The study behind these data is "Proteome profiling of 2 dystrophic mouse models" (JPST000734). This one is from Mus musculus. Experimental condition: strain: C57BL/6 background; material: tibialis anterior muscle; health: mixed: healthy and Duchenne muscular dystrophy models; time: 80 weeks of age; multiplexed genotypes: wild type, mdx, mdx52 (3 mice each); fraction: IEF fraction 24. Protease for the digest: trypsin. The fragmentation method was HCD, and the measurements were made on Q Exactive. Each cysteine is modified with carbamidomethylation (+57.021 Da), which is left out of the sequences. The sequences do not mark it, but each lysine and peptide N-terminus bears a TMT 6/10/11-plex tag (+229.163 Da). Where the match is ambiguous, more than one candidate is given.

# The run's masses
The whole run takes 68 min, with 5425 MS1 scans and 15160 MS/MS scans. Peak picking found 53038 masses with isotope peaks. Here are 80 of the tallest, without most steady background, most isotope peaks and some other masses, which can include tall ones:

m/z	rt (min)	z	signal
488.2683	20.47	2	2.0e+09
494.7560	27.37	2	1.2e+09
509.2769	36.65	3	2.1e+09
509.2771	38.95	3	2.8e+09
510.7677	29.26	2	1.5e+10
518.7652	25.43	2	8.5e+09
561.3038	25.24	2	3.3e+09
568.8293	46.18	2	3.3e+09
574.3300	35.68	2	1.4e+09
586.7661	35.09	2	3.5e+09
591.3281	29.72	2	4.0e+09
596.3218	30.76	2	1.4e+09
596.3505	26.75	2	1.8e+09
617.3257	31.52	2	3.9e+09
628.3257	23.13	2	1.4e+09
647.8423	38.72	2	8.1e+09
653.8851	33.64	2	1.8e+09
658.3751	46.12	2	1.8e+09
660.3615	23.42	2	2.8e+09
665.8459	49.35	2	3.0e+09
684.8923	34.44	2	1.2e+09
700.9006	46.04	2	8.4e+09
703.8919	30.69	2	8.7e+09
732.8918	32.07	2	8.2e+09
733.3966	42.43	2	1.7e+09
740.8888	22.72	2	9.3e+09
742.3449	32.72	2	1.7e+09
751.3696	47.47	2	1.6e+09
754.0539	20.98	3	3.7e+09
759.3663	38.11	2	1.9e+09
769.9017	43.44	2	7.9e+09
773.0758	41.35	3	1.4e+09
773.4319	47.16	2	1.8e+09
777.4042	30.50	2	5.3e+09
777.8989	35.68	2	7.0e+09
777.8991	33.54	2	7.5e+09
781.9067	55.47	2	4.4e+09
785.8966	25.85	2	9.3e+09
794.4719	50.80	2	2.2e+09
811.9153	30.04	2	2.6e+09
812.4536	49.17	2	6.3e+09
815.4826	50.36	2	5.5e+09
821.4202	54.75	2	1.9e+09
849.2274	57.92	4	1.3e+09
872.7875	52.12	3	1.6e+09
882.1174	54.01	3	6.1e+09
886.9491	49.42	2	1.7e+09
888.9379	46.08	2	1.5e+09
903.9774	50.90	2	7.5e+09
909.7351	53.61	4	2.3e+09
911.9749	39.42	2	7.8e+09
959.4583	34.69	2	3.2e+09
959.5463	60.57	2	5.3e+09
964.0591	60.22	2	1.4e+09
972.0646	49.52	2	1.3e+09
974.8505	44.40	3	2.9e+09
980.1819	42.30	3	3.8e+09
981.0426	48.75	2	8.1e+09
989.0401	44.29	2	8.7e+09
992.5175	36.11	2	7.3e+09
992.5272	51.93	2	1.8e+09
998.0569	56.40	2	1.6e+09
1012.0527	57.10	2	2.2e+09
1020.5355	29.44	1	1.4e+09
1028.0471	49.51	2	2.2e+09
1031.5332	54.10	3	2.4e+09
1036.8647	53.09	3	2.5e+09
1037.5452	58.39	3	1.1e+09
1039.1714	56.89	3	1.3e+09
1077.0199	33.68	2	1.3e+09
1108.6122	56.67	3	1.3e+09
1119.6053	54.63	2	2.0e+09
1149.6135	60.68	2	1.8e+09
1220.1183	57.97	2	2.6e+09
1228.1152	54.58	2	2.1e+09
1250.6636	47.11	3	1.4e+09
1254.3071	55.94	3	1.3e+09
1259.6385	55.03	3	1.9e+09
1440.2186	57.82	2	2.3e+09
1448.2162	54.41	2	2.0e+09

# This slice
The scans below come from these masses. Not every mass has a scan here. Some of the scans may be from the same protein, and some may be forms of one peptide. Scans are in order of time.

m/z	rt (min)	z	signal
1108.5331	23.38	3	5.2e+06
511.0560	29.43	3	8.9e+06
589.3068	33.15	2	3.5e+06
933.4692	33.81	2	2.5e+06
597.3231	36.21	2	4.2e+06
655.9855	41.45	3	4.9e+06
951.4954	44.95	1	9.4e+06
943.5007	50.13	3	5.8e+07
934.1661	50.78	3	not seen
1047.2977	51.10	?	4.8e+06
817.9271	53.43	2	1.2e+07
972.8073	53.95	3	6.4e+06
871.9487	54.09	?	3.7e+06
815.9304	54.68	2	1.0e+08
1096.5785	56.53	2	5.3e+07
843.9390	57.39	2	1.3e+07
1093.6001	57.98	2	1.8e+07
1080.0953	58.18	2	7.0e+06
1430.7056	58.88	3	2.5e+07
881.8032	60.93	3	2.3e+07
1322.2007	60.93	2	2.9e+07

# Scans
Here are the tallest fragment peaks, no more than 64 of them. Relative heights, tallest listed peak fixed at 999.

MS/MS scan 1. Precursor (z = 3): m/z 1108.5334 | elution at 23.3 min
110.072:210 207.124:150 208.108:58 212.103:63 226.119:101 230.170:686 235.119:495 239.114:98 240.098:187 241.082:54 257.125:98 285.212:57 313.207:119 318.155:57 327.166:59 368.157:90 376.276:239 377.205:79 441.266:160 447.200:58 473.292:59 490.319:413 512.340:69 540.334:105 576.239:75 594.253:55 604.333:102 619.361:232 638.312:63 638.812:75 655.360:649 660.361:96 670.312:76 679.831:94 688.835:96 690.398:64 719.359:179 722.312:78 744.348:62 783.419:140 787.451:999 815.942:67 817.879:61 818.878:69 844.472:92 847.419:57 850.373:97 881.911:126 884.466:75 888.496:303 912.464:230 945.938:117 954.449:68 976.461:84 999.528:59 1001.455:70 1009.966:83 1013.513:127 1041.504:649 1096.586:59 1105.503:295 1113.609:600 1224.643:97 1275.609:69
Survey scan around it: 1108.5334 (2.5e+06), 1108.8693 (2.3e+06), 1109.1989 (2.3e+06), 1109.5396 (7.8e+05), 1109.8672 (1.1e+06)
Best candidate: M[Oxidation]QVDQEEPHTEEQQQQPQTPAENK
Estimated confidence: high
Interpreted peaks:
- y5, 787.451
- cleaved tag, 230.170
- b4-CH4SO, 655.360
- b7-CH4SO, 1041.504
- y8, 1113.609
- internal-PH, 235.119
- y2, 490.319
- y6, 888.496
- b7, 1105.503
- y1, 376.276
- y3, 619.361
- b6-CH4SO, 912.464
- immonium H, 110.072
- b4, 719.359
- b2-CH4SO, 441.266
- internal-PH-CO, 207.124
- b5-CH4SO, 783.419
- b3-CH4SO, 540.334
- b3, 604.333
- internal-QP, 226.119
- internal-QQ, 257.125
- internal-HT, 239.114
- y9-NH3, 1224.643
- internal-HTE, 368.157
- b6, 976.461
- b1, 377.205
- internal-PHTEEQ, 722.312
- b9^2+, 670.312
- b9-CH4SO, 1275.609
- y4, 690.398
- y8-NH3, 1096.586
- y7-NH3, 999.528
- y2-NH3, 473.292
- internal-PQT, 327.166
- b5, 847.419
- internal-PHTEE, 594.253

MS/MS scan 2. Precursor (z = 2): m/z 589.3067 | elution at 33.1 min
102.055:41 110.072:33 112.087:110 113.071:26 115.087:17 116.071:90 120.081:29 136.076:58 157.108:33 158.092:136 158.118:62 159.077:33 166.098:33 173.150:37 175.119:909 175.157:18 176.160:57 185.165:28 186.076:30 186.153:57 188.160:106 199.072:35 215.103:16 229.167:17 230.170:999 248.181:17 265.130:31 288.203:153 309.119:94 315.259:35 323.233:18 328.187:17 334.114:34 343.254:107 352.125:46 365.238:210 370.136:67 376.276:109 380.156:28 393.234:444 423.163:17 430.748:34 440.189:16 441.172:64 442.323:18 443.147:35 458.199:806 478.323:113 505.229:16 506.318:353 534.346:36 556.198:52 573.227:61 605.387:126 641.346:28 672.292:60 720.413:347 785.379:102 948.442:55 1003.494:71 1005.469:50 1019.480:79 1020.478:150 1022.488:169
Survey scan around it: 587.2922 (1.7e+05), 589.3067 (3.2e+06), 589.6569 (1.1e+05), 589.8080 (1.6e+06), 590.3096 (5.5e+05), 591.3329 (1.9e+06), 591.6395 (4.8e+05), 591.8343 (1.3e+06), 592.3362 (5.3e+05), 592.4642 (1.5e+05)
Best candidate: YIVDAD[Dehydrated]DR
Estimated confidence: low
Also possible: YIVDADD[Dehydrated]R - low
The site of the modification is ambiguous.
Interpreted peaks, assuming the first:
- cleaved tag, 230.170
- y1, 175.119
- y4, 458.199
- b1, 393.234
- b2, 506.318
- b4, 720.413
- a1, 365.238
- y1-NH3, 158.092
- b3, 605.387
- a2, 478.323
- immonium R-NH3, 112.087
- y7, 785.379
- b7, 1003.494
- y3-NH3, 370.136
- y4-NH3, 441.172
- y5, 573.227
- y6, 672.292
- immonium Y, 136.076
- y5-NH3, 556.198
- y1-H2O, 157.108
- internal-IVD, 328.187
- internal-VD, 215.103
- y4-H2O, 440.189

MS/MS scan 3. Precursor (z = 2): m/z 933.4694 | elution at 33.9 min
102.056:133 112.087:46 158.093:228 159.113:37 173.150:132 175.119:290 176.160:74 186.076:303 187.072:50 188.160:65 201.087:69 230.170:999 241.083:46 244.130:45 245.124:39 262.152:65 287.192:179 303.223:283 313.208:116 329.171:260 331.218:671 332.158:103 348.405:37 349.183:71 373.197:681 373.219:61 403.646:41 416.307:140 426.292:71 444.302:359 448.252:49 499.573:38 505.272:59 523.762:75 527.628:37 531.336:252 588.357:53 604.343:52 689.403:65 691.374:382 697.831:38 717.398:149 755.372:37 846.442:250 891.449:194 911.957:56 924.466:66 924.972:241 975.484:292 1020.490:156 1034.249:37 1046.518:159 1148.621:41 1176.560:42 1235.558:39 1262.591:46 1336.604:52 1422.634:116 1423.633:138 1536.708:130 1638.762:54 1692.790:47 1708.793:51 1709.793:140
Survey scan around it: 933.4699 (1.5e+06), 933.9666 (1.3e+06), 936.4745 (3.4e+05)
Best candidate: TLSGEEEAESVGVSSR
Estimated confidence: high
Interpreted peaks:
- cleaved tag, 230.170
- b1, 331.218
- y7, 691.374
- b2, 444.302
- b7, 975.484
- y1, 175.119
- a1, 303.223
- b3, 531.336
- b6, 846.442
- y1-NH3, 158.093
- y9, 891.449
- b8, 1046.518
- y10, 1020.490
- b5, 717.398
- a2, 416.307
- y14 M+1, 1423.633
- immonium E, 102.056
- y14, 1422.634
- y3-NH3, 332.158
- y3, 349.183
- b2-H2O, 426.292
- internal-EA, 201.087
- precursor-H2O^2+, 924.466
- a5, 689.403
- y2, 262.152
- y5, 505.272
- b4, 588.357
- y6, 604.343
- internal-GE, 187.072
- y4, 448.252
- immonium R-NH3, 112.087
- b10, 1262.591
- internal-SVG, 244.130
- y2-NH3, 245.124

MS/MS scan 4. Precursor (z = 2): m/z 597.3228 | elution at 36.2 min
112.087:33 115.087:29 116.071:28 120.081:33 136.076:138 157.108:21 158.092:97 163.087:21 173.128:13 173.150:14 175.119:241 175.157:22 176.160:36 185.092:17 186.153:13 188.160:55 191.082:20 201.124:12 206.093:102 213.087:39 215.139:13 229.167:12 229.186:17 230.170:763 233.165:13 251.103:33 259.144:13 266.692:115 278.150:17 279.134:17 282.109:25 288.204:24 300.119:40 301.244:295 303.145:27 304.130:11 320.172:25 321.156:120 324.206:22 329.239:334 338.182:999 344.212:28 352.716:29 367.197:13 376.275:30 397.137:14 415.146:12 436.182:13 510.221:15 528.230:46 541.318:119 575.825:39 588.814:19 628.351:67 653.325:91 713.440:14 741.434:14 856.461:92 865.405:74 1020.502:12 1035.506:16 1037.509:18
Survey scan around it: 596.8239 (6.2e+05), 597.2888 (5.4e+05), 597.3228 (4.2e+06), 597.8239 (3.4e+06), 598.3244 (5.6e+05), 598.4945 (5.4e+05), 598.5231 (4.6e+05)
Best candidate: VPDSIDYR
Estimated confidence: high
Interpreted peaks:
- y2, 338.182
- cleaved tag, 230.170
- b1, 329.239
- a1, 301.244
- y1, 175.119
- immonium Y, 136.076
- y2-NH3, 321.156
- b3, 541.318
- y1-NH3, 158.092
- b6, 856.461
- y5, 653.325
- y7, 865.405
- b4, 628.351
- internal-PDSID, 528.230
- internal-PDS, 300.119
- internal-PD, 213.087
- immonium R-NH3, 112.087
- y2-H2O, 320.172
- internal-PDS-H2O, 282.109
- y1-H2O, 157.108
- precursor-NH3^2+, 588.814
- internal-PD-CO, 185.092
- a5, 713.440
- b5, 741.434
- y3-NH3, 436.182
- internal-SI-CO, 173.128
- internal-SI, 201.124

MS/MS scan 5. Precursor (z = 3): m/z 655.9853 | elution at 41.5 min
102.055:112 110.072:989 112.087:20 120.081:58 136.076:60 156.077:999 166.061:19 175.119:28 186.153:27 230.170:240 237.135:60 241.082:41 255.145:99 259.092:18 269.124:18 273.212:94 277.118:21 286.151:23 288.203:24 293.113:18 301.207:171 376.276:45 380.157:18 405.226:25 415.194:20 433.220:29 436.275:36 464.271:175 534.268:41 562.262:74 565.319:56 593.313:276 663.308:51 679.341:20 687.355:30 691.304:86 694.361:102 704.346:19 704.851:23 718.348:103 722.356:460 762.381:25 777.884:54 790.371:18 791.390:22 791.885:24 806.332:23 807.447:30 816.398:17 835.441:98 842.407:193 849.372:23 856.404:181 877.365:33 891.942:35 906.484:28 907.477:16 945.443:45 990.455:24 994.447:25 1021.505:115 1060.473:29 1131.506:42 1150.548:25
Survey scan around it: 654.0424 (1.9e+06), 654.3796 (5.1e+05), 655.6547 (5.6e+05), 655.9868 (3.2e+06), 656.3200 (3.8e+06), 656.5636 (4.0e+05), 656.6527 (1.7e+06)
Best candidate: AYEEIADEERFEVH
Estimated confidence: high
Interpreted peaks:
- y1, 156.077
- immonium H, 110.072
- b4, 722.356
- b3, 593.313
- cleaved tag, 230.170
- b12^2+, 856.404
- b2, 464.271
- b1, 301.207
- b7, 1021.505
- immonium E, 102.055
- b10^2+, 718.348
- a4, 694.361
- y2, 255.145
- b5, 835.441
- a1, 273.212
- internal-EERF, 562.262
- y2-H2O, 237.135
- immonium Y, 136.076
- immonium F, 120.081
- a3, 565.319
- y7, 945.443
- y9, 1131.506
- internal-EE-H2O, 241.082
- a2, 436.275
- a5, 807.447
- y5, 687.355
- y8, 1060.473
- internal-ERF, 433.220
- b6, 906.484
- b8, 1150.548
- b11^2+, 791.885
- internal-ER, 286.151
- internal-FE, 277.118
- internal-EER, 415.194
- immonium R-NH3, 112.087
- b4-H2O, 704.346
- internal-YE, 293.113
- internal-EE, 259.092
- y6, 816.398

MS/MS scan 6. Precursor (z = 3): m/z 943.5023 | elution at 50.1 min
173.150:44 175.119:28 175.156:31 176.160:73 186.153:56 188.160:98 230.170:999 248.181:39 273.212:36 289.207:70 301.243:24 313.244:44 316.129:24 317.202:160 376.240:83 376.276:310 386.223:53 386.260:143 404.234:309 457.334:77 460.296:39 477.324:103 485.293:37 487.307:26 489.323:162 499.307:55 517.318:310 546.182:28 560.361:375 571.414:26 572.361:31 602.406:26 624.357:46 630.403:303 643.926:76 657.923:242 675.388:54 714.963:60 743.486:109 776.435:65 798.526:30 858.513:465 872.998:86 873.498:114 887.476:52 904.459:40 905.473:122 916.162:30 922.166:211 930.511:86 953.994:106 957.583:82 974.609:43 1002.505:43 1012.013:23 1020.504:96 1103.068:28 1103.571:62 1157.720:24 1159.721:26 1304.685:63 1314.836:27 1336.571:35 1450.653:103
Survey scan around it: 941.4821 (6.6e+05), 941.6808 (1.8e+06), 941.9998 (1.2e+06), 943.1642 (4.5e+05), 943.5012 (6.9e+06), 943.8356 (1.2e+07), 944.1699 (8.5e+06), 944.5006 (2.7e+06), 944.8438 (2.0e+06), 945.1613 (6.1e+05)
Best candidate: SSILLDVKPW[Dioxidation]DDETDM[Oxidation]TK
Estimated confidence: fairly high
Interpreted peaks:
- cleaved tag, 230.170
- b6, 858.513
- y3-CH4SO, 560.361
- b3, 517.318
- y1, 376.276
- b2, 404.234
- b4, 630.403
- b8^2+, 657.923
- precursor-CH4SO^3+, 922.166
- a3, 489.323
- b1, 317.202
- y6-CH4SO, 905.473
- b11^2+ M+1, 873.498
- b5, 743.486
- y10-CH4SO, 1450.653
- y2, 477.324
- y7-CH4SO, 1020.504
- b11^2+, 872.998
- b12^2+, 930.511
- a2, 376.240
- b7, 957.583
- internal-VK, 457.334
- a1, 289.207
- y5-CH4SO, 776.435
- b15^2+ M+1, 1103.571
- b3-H2O, 499.307
- y4-CH4SO, 675.388
- b2-H2O, 386.223
- y3, 624.357
- y2-NH3, 460.296
- internal-DVK, 572.361
- internal-PW[Dioxidation]DD, 546.182
- b15^2+, 1103.068
- b8, 1314.836
- a4, 602.406
- internal-PW[Dioxidation], 316.129

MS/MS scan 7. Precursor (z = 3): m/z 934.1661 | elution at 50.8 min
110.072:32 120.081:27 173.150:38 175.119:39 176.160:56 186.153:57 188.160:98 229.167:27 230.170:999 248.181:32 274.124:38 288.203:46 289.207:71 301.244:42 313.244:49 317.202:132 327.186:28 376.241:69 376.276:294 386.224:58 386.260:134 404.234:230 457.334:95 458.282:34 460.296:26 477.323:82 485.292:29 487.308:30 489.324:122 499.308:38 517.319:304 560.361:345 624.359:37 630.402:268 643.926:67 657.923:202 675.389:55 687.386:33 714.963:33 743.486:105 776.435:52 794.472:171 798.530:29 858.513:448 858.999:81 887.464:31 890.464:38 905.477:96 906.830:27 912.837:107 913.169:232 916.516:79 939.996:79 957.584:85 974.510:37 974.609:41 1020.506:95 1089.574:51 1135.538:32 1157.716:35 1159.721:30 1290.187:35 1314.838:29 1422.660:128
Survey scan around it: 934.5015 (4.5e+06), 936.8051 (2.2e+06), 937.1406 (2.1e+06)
Compared with scan 6, the neutral mass is about 28.01 Da lighter. The peaks in common include that scan's b5, b6, b7, b8, b8^2+, y1, y2 and y3. Shifted by that mass, divided by the ion's charge: that scan's b11^2+ to 858.999, b12^2+ to 916.516.
Best candidate: SSILLDVKPW[Trp->Kynurenin]DDETDM[Oxidation]TK
Estimated confidence: fairly high
Interpreted peaks:
- cleaved tag, 230.170
- b6, 858.513
- y3-CH4SO, 560.361
- b3, 517.319
- y1, 376.276
- b4, 630.402
- precursor-CH4SO^3+ M+1, 913.169
- b2, 404.234
- b8^2+, 657.923
- b1, 317.202
- y10-CH4SO, 1422.660
- a3, 489.324
- precursor-CH4SO^3+, 912.837
- b5, 743.486
- y6-CH4SO, 905.477
- y13-H2O^2+, 1020.506
- internal-VK, 457.334
- b7, 957.584
- y2, 477.323
- b11^2+, 858.999
- b12^2+, 916.516
- a1, 289.207
- a2, 376.241
- b2-H2O, 386.224
- y4-CH4SO, 675.389
- y5-CH4SO, 776.435
- b3-H2O, 499.308
- y3, 624.359
- y8-CH4SO, 1135.538
- b8, 1314.838
- y2-NH3, 460.296

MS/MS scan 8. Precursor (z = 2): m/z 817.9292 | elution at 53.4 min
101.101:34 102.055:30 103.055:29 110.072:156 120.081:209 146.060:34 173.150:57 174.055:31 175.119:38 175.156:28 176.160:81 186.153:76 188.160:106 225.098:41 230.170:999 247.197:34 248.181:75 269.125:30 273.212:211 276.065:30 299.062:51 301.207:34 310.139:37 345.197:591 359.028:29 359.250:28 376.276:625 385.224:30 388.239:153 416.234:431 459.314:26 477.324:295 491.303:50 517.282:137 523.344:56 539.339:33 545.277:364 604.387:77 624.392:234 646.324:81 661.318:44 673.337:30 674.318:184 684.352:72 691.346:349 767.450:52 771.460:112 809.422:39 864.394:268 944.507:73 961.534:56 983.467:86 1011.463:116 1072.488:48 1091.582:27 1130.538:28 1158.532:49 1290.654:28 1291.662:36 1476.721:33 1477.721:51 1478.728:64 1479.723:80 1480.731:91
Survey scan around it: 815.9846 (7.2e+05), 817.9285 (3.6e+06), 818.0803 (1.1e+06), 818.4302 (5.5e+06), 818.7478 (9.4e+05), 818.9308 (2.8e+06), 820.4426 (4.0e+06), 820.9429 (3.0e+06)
Best candidate: DAEEW[Trp->Kynurenin]FFTK
Estimated confidence: fairly high
Interpreted peaks:
- cleaved tag, 230.170
- y1, 376.276
- b1, 345.197
- b2, 416.234
- b3, 545.277
- y2, 477.324
- b5, 864.394
- y3, 624.392
- immonium F, 120.081
- b4, 674.318
- a2, 388.239
- a3, 517.282
- b6, 1011.463
- y4, 771.460
- a6, 983.467
- a4, 646.324
- y5-NH3, 944.507
- y5, 961.534
- b7, 1158.532
- precursor-NH3^2+, 809.422
- y8 M+1, 1291.662
- immonium E, 102.055
- y8, 1290.654
- y1-NH3, 359.250
- a7, 1130.538
- y2-H2O, 459.314

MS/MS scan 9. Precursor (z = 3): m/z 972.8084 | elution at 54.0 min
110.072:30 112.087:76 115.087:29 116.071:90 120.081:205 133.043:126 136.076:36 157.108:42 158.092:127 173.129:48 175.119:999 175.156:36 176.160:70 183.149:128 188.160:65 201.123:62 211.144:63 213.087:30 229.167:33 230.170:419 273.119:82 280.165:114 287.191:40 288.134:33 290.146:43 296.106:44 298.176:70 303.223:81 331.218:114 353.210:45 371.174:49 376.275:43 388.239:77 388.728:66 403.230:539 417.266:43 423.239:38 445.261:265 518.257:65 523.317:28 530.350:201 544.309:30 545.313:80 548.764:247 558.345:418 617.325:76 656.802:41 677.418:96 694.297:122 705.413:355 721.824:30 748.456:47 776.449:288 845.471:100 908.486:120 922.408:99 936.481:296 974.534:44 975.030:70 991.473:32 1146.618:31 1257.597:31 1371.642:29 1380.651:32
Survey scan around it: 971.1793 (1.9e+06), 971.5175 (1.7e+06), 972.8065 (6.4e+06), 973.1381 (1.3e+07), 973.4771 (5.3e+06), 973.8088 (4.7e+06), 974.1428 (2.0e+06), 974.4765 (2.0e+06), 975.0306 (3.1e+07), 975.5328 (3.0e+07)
Best candidate: TGGLFACPLSLEETDCYRVDIDR
Estimated confidence: high
Interpreted peaks:
- y1, 175.119
- y3, 403.230
- cleaved tag, 230.170
- b4, 558.345
- b5, 705.413
- b7, 936.481
- b6, 776.449
- b3, 445.261
- y8^2+, 548.764
- immonium F, 120.081
- a4, 530.350
- internal-PL-CO, 183.149
- y1-NH3, 158.092
- immonium C(cam), 133.043
- a7, 908.486
- internal-PLS-H2O, 280.165
- b1, 331.218
- a5, 677.418
- y2-NH3, 273.119
- a1, 303.223
- b2, 388.239
- immonium R-NH3, 112.087
- y5, 617.325
- internal-PLS, 298.176
- y4, 518.257
- internal-PL, 211.144
- internal-LS, 201.123
- internal-CPL, 371.174
- internal-LS-CO, 173.129
- a6, 748.456
- a3, 417.266
- y2, 290.146
- y1-H2O, 157.108
- y10^2+, 656.802
- immonium Y, 136.076
- b20^2+, 1257.597
- b9, 1146.618
- b22^2+, 1371.642

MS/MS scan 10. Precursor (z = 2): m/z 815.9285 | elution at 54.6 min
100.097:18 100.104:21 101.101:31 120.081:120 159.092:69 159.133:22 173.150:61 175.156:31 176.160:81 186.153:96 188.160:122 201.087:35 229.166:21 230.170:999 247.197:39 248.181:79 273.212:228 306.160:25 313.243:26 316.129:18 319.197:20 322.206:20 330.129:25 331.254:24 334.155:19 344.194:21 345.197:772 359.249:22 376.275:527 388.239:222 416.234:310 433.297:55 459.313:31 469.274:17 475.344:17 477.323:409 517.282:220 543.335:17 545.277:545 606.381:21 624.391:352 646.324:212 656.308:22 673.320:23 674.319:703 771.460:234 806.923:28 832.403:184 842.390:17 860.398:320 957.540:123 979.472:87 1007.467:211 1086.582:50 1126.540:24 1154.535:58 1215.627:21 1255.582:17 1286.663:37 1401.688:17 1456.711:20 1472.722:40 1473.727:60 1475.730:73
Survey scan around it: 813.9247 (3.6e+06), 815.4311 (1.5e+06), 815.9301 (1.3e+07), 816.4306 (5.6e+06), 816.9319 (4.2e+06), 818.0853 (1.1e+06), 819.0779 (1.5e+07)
Against scan 8, the neutral mass is about 4.00 Da lighter. Recurring here: scan 8's b1, b2, b3, b4, y1, y2, y3 and y4. Shifted by that mass: scan 8's b5 to 860.398, b6 to 1007.467, b7 to 1154.535, y5 to 957.540, y8 to 1286.663.
Best candidate: DAEEWFFTK
Estimated confidence: high
Interpreted peaks:
- cleaved tag, 230.170
- b1, 345.197
- b4, 674.319
- b3, 545.277
- y1, 376.275
- y2, 477.323
- y3, 624.391
- b5, 860.398
- b2, 416.234
- y4, 771.460
- a2, 388.239
- a3, 517.282
- a4, 646.324
- b6, 1007.467
- a5, 832.403
- y5, 957.540
- immonium F, 120.081
- a6, 979.472
- immonium W, 159.092
- b7, 1154.535
- y6, 1086.582
- y8, 1286.663
- internal-AE, 201.087
- y2-H2O, 459.313
- precursor-H2O^2+, 806.923
- internal-WF-CO, 306.160
- internal-AEE, 330.129
- a7, 1126.540
- b4-H2O, 656.308
- y1-NH3, 359.249
- y7, 1215.627
- y3-H2O, 606.381
- internal-WF, 334.155
- internal-EW, 316.129
- b8, 1255.582
- b5-H2O, 842.390

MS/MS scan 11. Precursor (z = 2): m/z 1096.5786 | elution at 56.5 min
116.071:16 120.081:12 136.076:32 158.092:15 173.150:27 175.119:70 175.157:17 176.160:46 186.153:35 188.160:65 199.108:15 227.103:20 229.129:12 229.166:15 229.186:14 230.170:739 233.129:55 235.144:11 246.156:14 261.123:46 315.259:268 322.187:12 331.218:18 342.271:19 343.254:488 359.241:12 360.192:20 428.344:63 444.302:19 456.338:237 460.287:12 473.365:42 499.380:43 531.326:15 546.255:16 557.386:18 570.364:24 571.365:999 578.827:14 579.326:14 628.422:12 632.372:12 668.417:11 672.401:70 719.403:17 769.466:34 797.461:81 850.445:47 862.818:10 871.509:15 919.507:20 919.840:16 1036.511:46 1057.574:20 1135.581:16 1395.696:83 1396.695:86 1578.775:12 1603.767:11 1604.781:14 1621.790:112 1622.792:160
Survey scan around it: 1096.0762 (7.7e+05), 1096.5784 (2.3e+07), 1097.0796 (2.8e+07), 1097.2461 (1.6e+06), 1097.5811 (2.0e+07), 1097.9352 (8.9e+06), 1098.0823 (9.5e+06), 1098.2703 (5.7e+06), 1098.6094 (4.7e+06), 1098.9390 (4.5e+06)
Best candidate: LLDPEPYVGEMSTATLAR
Estimated confidence: high
Interpreted peaks:
- b3, 571.365
- cleaved tag, 230.170
- b1, 343.254
- a1, 315.259
- b2, 456.338
- y15 M+1, 1622.792
- y15, 1621.790
- y13 M+1, 1396.695
- y13, 1395.696
- b5, 797.461
- y1, 175.119
- a2, 428.344
- internal-PY-CO, 233.129
- y8, 850.445
- internal-PY, 261.123
- y10, 1036.511
- a5, 769.466
- immonium Y, 136.076
- b7, 1057.574
- internal-PYV, 360.192
- internal-PE, 227.103
- y7, 719.403
- internal-PYVGE, 546.255
- y11, 1135.581
- internal-PE-CO, 199.108
- y1-NH3, 158.092
- y5, 531.326
- y2, 246.156
- y15-H2O M+1, 1604.781
- y4, 460.287
- y2-NH3, 229.129
- y6, 632.372
- y3, 359.241
- b4, 668.417
- y15-H2O, 1603.767

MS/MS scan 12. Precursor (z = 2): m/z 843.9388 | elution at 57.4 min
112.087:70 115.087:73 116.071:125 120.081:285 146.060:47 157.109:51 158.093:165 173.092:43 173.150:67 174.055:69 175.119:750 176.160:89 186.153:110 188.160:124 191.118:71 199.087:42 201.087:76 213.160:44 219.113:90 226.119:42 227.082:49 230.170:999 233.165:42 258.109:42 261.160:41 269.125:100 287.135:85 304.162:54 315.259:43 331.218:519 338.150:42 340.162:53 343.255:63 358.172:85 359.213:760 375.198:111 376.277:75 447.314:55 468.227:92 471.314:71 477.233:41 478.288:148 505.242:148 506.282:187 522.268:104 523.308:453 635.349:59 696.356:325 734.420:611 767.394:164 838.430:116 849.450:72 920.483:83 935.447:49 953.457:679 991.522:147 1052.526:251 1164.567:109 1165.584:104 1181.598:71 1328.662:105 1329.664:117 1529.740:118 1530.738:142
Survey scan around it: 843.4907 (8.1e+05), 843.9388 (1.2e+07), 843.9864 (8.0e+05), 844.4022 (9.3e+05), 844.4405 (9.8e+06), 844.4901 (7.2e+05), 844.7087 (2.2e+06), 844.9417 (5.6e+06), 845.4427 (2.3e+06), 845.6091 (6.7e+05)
Best candidate: EFW[Trp->Kynurenin]AADVIFAER
Estimated confidence: fairly high
Interpreted peaks:
- cleaved tag, 230.170
- b1, 359.213
- y1, 175.119
- b6, 953.457
- y6, 734.420
- a1, 331.218
- b3, 696.356
- immonium F, 120.081
- b7, 1052.526
- b2, 506.282
- y1-NH3, 158.093
- b4, 767.394
- a2, 478.288
- y4-NH3, 505.242
- y9, 991.522
- y11 M+1, 1329.664
- b5, 838.430
- y3, 375.198
- y10-NH3, 1164.567
- y11, 1328.662
- y4, 522.268
- internal-FA, 219.113
- y3-NH3, 358.172
- y2-NH3, 287.135
- y8, 920.483
- internal-AE, 201.087
- y7, 849.450
- internal-FA-CO, 191.118
- y10, 1181.598
- immonium R-NH3, 112.087
- y5, 635.349
- y2, 304.162
- y1-H2O, 157.109
- b6-H2O, 935.447
- internal-VI, 213.160
- internal-AE-CO, 173.092
- internal-FW[Trp->Kynurenin], 338.150
- internal-AAD, 258.109
- internal-IF-CO, 233.165
- internal-IF, 261.160

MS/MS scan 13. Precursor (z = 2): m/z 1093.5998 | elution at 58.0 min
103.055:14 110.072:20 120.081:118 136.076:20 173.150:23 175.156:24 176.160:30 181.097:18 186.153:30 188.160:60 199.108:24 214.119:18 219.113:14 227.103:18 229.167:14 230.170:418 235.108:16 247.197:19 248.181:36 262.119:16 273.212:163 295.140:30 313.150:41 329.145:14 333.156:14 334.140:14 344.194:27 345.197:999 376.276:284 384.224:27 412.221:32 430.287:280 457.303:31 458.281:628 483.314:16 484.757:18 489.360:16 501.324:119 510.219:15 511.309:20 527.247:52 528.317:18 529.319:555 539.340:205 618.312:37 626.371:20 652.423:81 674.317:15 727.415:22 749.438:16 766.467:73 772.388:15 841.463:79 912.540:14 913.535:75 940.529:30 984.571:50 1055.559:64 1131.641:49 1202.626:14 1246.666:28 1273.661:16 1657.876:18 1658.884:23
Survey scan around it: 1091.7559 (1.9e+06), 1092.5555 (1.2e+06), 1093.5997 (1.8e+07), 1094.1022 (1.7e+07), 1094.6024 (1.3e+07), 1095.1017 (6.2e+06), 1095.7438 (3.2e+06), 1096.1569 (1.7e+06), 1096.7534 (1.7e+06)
Best candidate: DLAPTNVDFAFNLYK
Estimated confidence: high
Interpreted peaks:
- b1, 345.197
- b2, 458.281
- b3, 529.319
- cleaved tag, 230.170
- y1, 376.276
- a2, 430.287
- y2, 539.340
- a3, 501.324
- immonium F, 120.081
- y3, 652.423
- b6, 841.463
- y5, 913.535
- y4, 766.467
- b8, 1055.559
- internal-PTNVD, 527.247
- y6, 984.571
- y7, 1131.641
- internal-PTN, 313.150
- internal-PTNV, 412.221
- b7, 940.529
- internal-PTN-H2O, 295.140
- y8, 1246.666
- internal-PT, 199.108
- y12 M+1, 1658.884
- b5, 727.415
- b3-H2O, 511.309
- immonium Y, 136.076
- b4, 626.371
- y12, 1657.876
- internal-NV, 214.119
- internal-PT-H2O, 181.097
- internal-FN, 262.119
- b10, 1273.661
- y4-NH3, 749.438
- internal-PTNVDF, 674.317
- internal-FA, 219.113
- internal-AFN, 333.156
- internal-DFA, 334.140
- internal-NVD, 329.145
- b9, 1202.626
- a7, 912.540

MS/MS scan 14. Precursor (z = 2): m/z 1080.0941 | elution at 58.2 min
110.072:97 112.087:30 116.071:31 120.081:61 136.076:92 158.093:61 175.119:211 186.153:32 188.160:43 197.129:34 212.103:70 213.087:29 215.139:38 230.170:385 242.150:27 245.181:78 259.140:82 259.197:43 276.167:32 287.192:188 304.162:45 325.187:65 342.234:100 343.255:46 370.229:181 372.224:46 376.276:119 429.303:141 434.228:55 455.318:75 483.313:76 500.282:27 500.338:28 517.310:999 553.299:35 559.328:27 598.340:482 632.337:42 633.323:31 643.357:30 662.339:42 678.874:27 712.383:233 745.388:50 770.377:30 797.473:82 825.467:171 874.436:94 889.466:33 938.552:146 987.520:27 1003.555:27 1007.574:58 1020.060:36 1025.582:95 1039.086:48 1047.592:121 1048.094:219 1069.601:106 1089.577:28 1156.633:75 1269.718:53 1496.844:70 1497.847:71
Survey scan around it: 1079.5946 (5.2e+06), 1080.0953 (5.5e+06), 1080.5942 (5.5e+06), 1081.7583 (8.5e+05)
Best candidate: GM[Oxidation]IDNLLSPNLIDGALTR picked at isotope +1
Estimated confidence: high
Interpreted peaks:
- y5, 517.310
- b4-CH4SO, 598.340
- cleaved tag, 230.170
- b5-CH4SO, 712.383
- precursor-CH4SO^2+ M+1, 1048.094
- y1, 175.119
- b1, 287.192
- b2-CH4SO, 370.229
- b6-CH4SO, 825.467
- b7-CH4SO, 938.552
- precursor-CH4SO^2+, 1047.592
- y10, 1069.601
- b8-CH4SO, 1025.582
- y2-NH3, 259.140
- b3-CH4SO, 483.313
- y11, 1156.633
- y14 M+1, 1497.847
- y14, 1496.844
- internal-PNL, 325.187
- y1-NH3, 158.093
- b2, 434.228
- y12, 1269.718
- y3-NH3, 372.224
- a1, 259.197
- y6, 632.337
- b4, 662.339
- internal-PNLID, 553.299
- b6, 889.466
- y2, 276.167
- immonium R-NH3, 112.087
- b8, 1089.577
- y5-NH3, 500.282
- internal-GAL, 242.150

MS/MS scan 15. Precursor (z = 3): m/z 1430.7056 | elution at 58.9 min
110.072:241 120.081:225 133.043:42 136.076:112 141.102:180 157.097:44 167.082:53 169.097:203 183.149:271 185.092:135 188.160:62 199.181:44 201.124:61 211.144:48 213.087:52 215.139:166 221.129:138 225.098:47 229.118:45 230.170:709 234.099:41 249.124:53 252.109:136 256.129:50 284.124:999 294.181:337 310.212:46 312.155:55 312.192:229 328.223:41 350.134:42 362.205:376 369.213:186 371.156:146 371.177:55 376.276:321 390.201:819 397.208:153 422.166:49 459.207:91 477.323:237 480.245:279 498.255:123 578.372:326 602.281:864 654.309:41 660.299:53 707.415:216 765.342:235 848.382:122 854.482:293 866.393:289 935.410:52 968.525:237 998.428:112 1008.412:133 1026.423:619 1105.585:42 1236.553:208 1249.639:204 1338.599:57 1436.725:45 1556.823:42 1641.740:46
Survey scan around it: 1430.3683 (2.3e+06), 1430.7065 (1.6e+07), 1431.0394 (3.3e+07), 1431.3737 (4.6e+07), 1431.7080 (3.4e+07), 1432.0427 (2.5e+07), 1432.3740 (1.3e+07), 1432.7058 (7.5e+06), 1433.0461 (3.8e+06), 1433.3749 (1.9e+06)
Best candidate: CPDYTCPITFSSPADITILLDSSASVGSHNFETTK
Estimated confidence: fairly high
Interpreted peaks:
- internal-PAD, 284.124
- b3, 602.281
- b1, 390.201
- cleaved tag, 230.170
- b6, 1026.423
- a1, 362.205
- internal-PIT-H2O, 294.181
- y3, 578.372
- y1, 376.276
- y5, 854.482
- b5, 866.393
- internal-PI-CO, 183.149
- immonium H, 110.072
- y2, 477.323
- y6, 968.525
- b4, 765.342
- internal-PIT, 312.192
- immonium F, 120.081
- y4, 707.415
- b8, 1236.553
- y9, 1249.639
- internal-PA, 169.097
- internal-PA-CO, 141.102
- internal-IT, 215.139
- internal-PADI, 397.208
- internal-SPAD, 371.156
- internal-TF-CO, 221.129
- internal-HN, 252.109
- internal-SP, 185.092
- b6-H2O, 1008.412
- internal-PADIT, 498.255
- b5-H2O, 848.382
- a6, 998.428
- immonium Y, 136.076
- internal-DI-CO, 201.124
- internal-CPI, 371.177
- internal-SP-H2O, 167.082
- internal-TF, 249.124
- internal-PD, 213.087
- internal-SPA, 256.129
- internal-PI, 211.144
- internal-SH, 225.098
- internal-ITI-H2O, 310.212
- internal-DI, 229.118
- internal-VG, 157.097
- y7, 1105.585
- immonium C(cam), 133.043
- internal-ITI, 328.223

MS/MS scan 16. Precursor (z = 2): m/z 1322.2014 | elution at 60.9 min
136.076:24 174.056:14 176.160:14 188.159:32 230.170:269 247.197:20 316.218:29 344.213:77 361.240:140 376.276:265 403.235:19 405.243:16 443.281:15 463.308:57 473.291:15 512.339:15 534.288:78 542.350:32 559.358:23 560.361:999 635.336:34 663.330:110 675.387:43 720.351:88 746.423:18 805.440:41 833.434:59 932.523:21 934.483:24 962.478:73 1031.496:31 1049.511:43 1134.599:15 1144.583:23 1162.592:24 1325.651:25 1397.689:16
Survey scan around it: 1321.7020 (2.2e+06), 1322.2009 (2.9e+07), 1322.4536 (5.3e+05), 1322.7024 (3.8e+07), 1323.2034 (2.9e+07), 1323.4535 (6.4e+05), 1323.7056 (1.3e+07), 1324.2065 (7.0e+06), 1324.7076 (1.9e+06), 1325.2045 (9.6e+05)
Best candidate: NW[Trp->Kynurenin]EGLESLYATLTSVADPSK
Estimated confidence: fairly high
Interpreted peaks:
- y3, 560.361
- cleaved tag, 230.170
- y1, 376.276
- b3, 663.330
- b4, 720.351
- b2, 534.288
- b1, 344.213
- b6, 962.478
- b5, 833.434
- y2, 463.308
- b7, 1049.511
- y4, 675.387
- a5, 805.440
- a3, 635.336
- y3-H2O, 542.350
- b7-H2O, 1031.496
- a1, 316.218
- b9, 1325.651
- b8, 1162.592
- immonium Y, 136.076
- a6, 934.483
- b8-H2O, 1144.583
- y7, 932.523
- y5, 746.423
- a8, 1134.599

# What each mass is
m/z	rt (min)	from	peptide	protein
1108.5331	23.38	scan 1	M[Oxidation]QVDQEEPHTEEQQQQPQTPAENK	Hspa4
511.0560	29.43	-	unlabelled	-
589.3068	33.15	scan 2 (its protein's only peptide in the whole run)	YIVDAD[Dehydrated]DR (site uncertain)	Bsg (rests on one peptide)
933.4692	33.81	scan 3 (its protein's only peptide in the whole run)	TLSGEEEAESVGVSSR	Borcs6 (rests on one peptide)
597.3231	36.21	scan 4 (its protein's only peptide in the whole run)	VPDSIDYR	Ctsk (rests on one peptide)
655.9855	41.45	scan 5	AYEEIADEERFEVH	Myom2
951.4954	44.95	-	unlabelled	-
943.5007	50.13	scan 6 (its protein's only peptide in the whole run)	SSILLDVKPW[Dioxidation]DDETDM[Oxidation]TK	Eef1b (rests on one peptide)
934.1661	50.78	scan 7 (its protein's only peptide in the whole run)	SSILLDVKPW[Trp->Kynurenin]DDETDM[Oxidation]TK	Eef1b (rests on one peptide)
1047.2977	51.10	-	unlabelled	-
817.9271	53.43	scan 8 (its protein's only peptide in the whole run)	DAEEW[Trp->Kynurenin]FFTK	Krt42 (or a close relative) (rests on one peptide)
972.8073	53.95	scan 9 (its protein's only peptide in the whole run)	TGGLFACPLSLEETDCYRVDIDR	Itga7 (rests on one peptide)
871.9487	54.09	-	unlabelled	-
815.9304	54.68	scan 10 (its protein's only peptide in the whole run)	DAEEWFFTK	Krt42 (or a close relative) (rests on one peptide)
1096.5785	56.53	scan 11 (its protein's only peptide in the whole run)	LLDPEPYVGEMSTATLAR	Cand2 (rests on one peptide)
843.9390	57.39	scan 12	EFW[Trp->Kynurenin]AADVIFAER	Smyd1
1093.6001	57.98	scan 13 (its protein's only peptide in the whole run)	DLAPTNVDFAFNLYK	Serpina6 (rests on one peptide)
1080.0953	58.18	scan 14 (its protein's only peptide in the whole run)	GM[Oxidation]IDNLLSPNLIDGALTR picked at isotope +1	Serpine2 (rests on one peptide)
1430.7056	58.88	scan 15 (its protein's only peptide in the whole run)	CPDYTCPITFSSPADITILLDSSASVGSHNFETTK	Col6a1 (rests on one peptide)
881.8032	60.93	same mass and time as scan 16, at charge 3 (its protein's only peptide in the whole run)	NW[Trp->Kynurenin]EGLESLYATLTSVADPSK	Dhrs7c (rests on one peptide)
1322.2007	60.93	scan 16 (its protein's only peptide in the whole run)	NW[Trp->Kynurenin]EGLESLYATLTSVADPSK	Dhrs7c (rests on one peptide)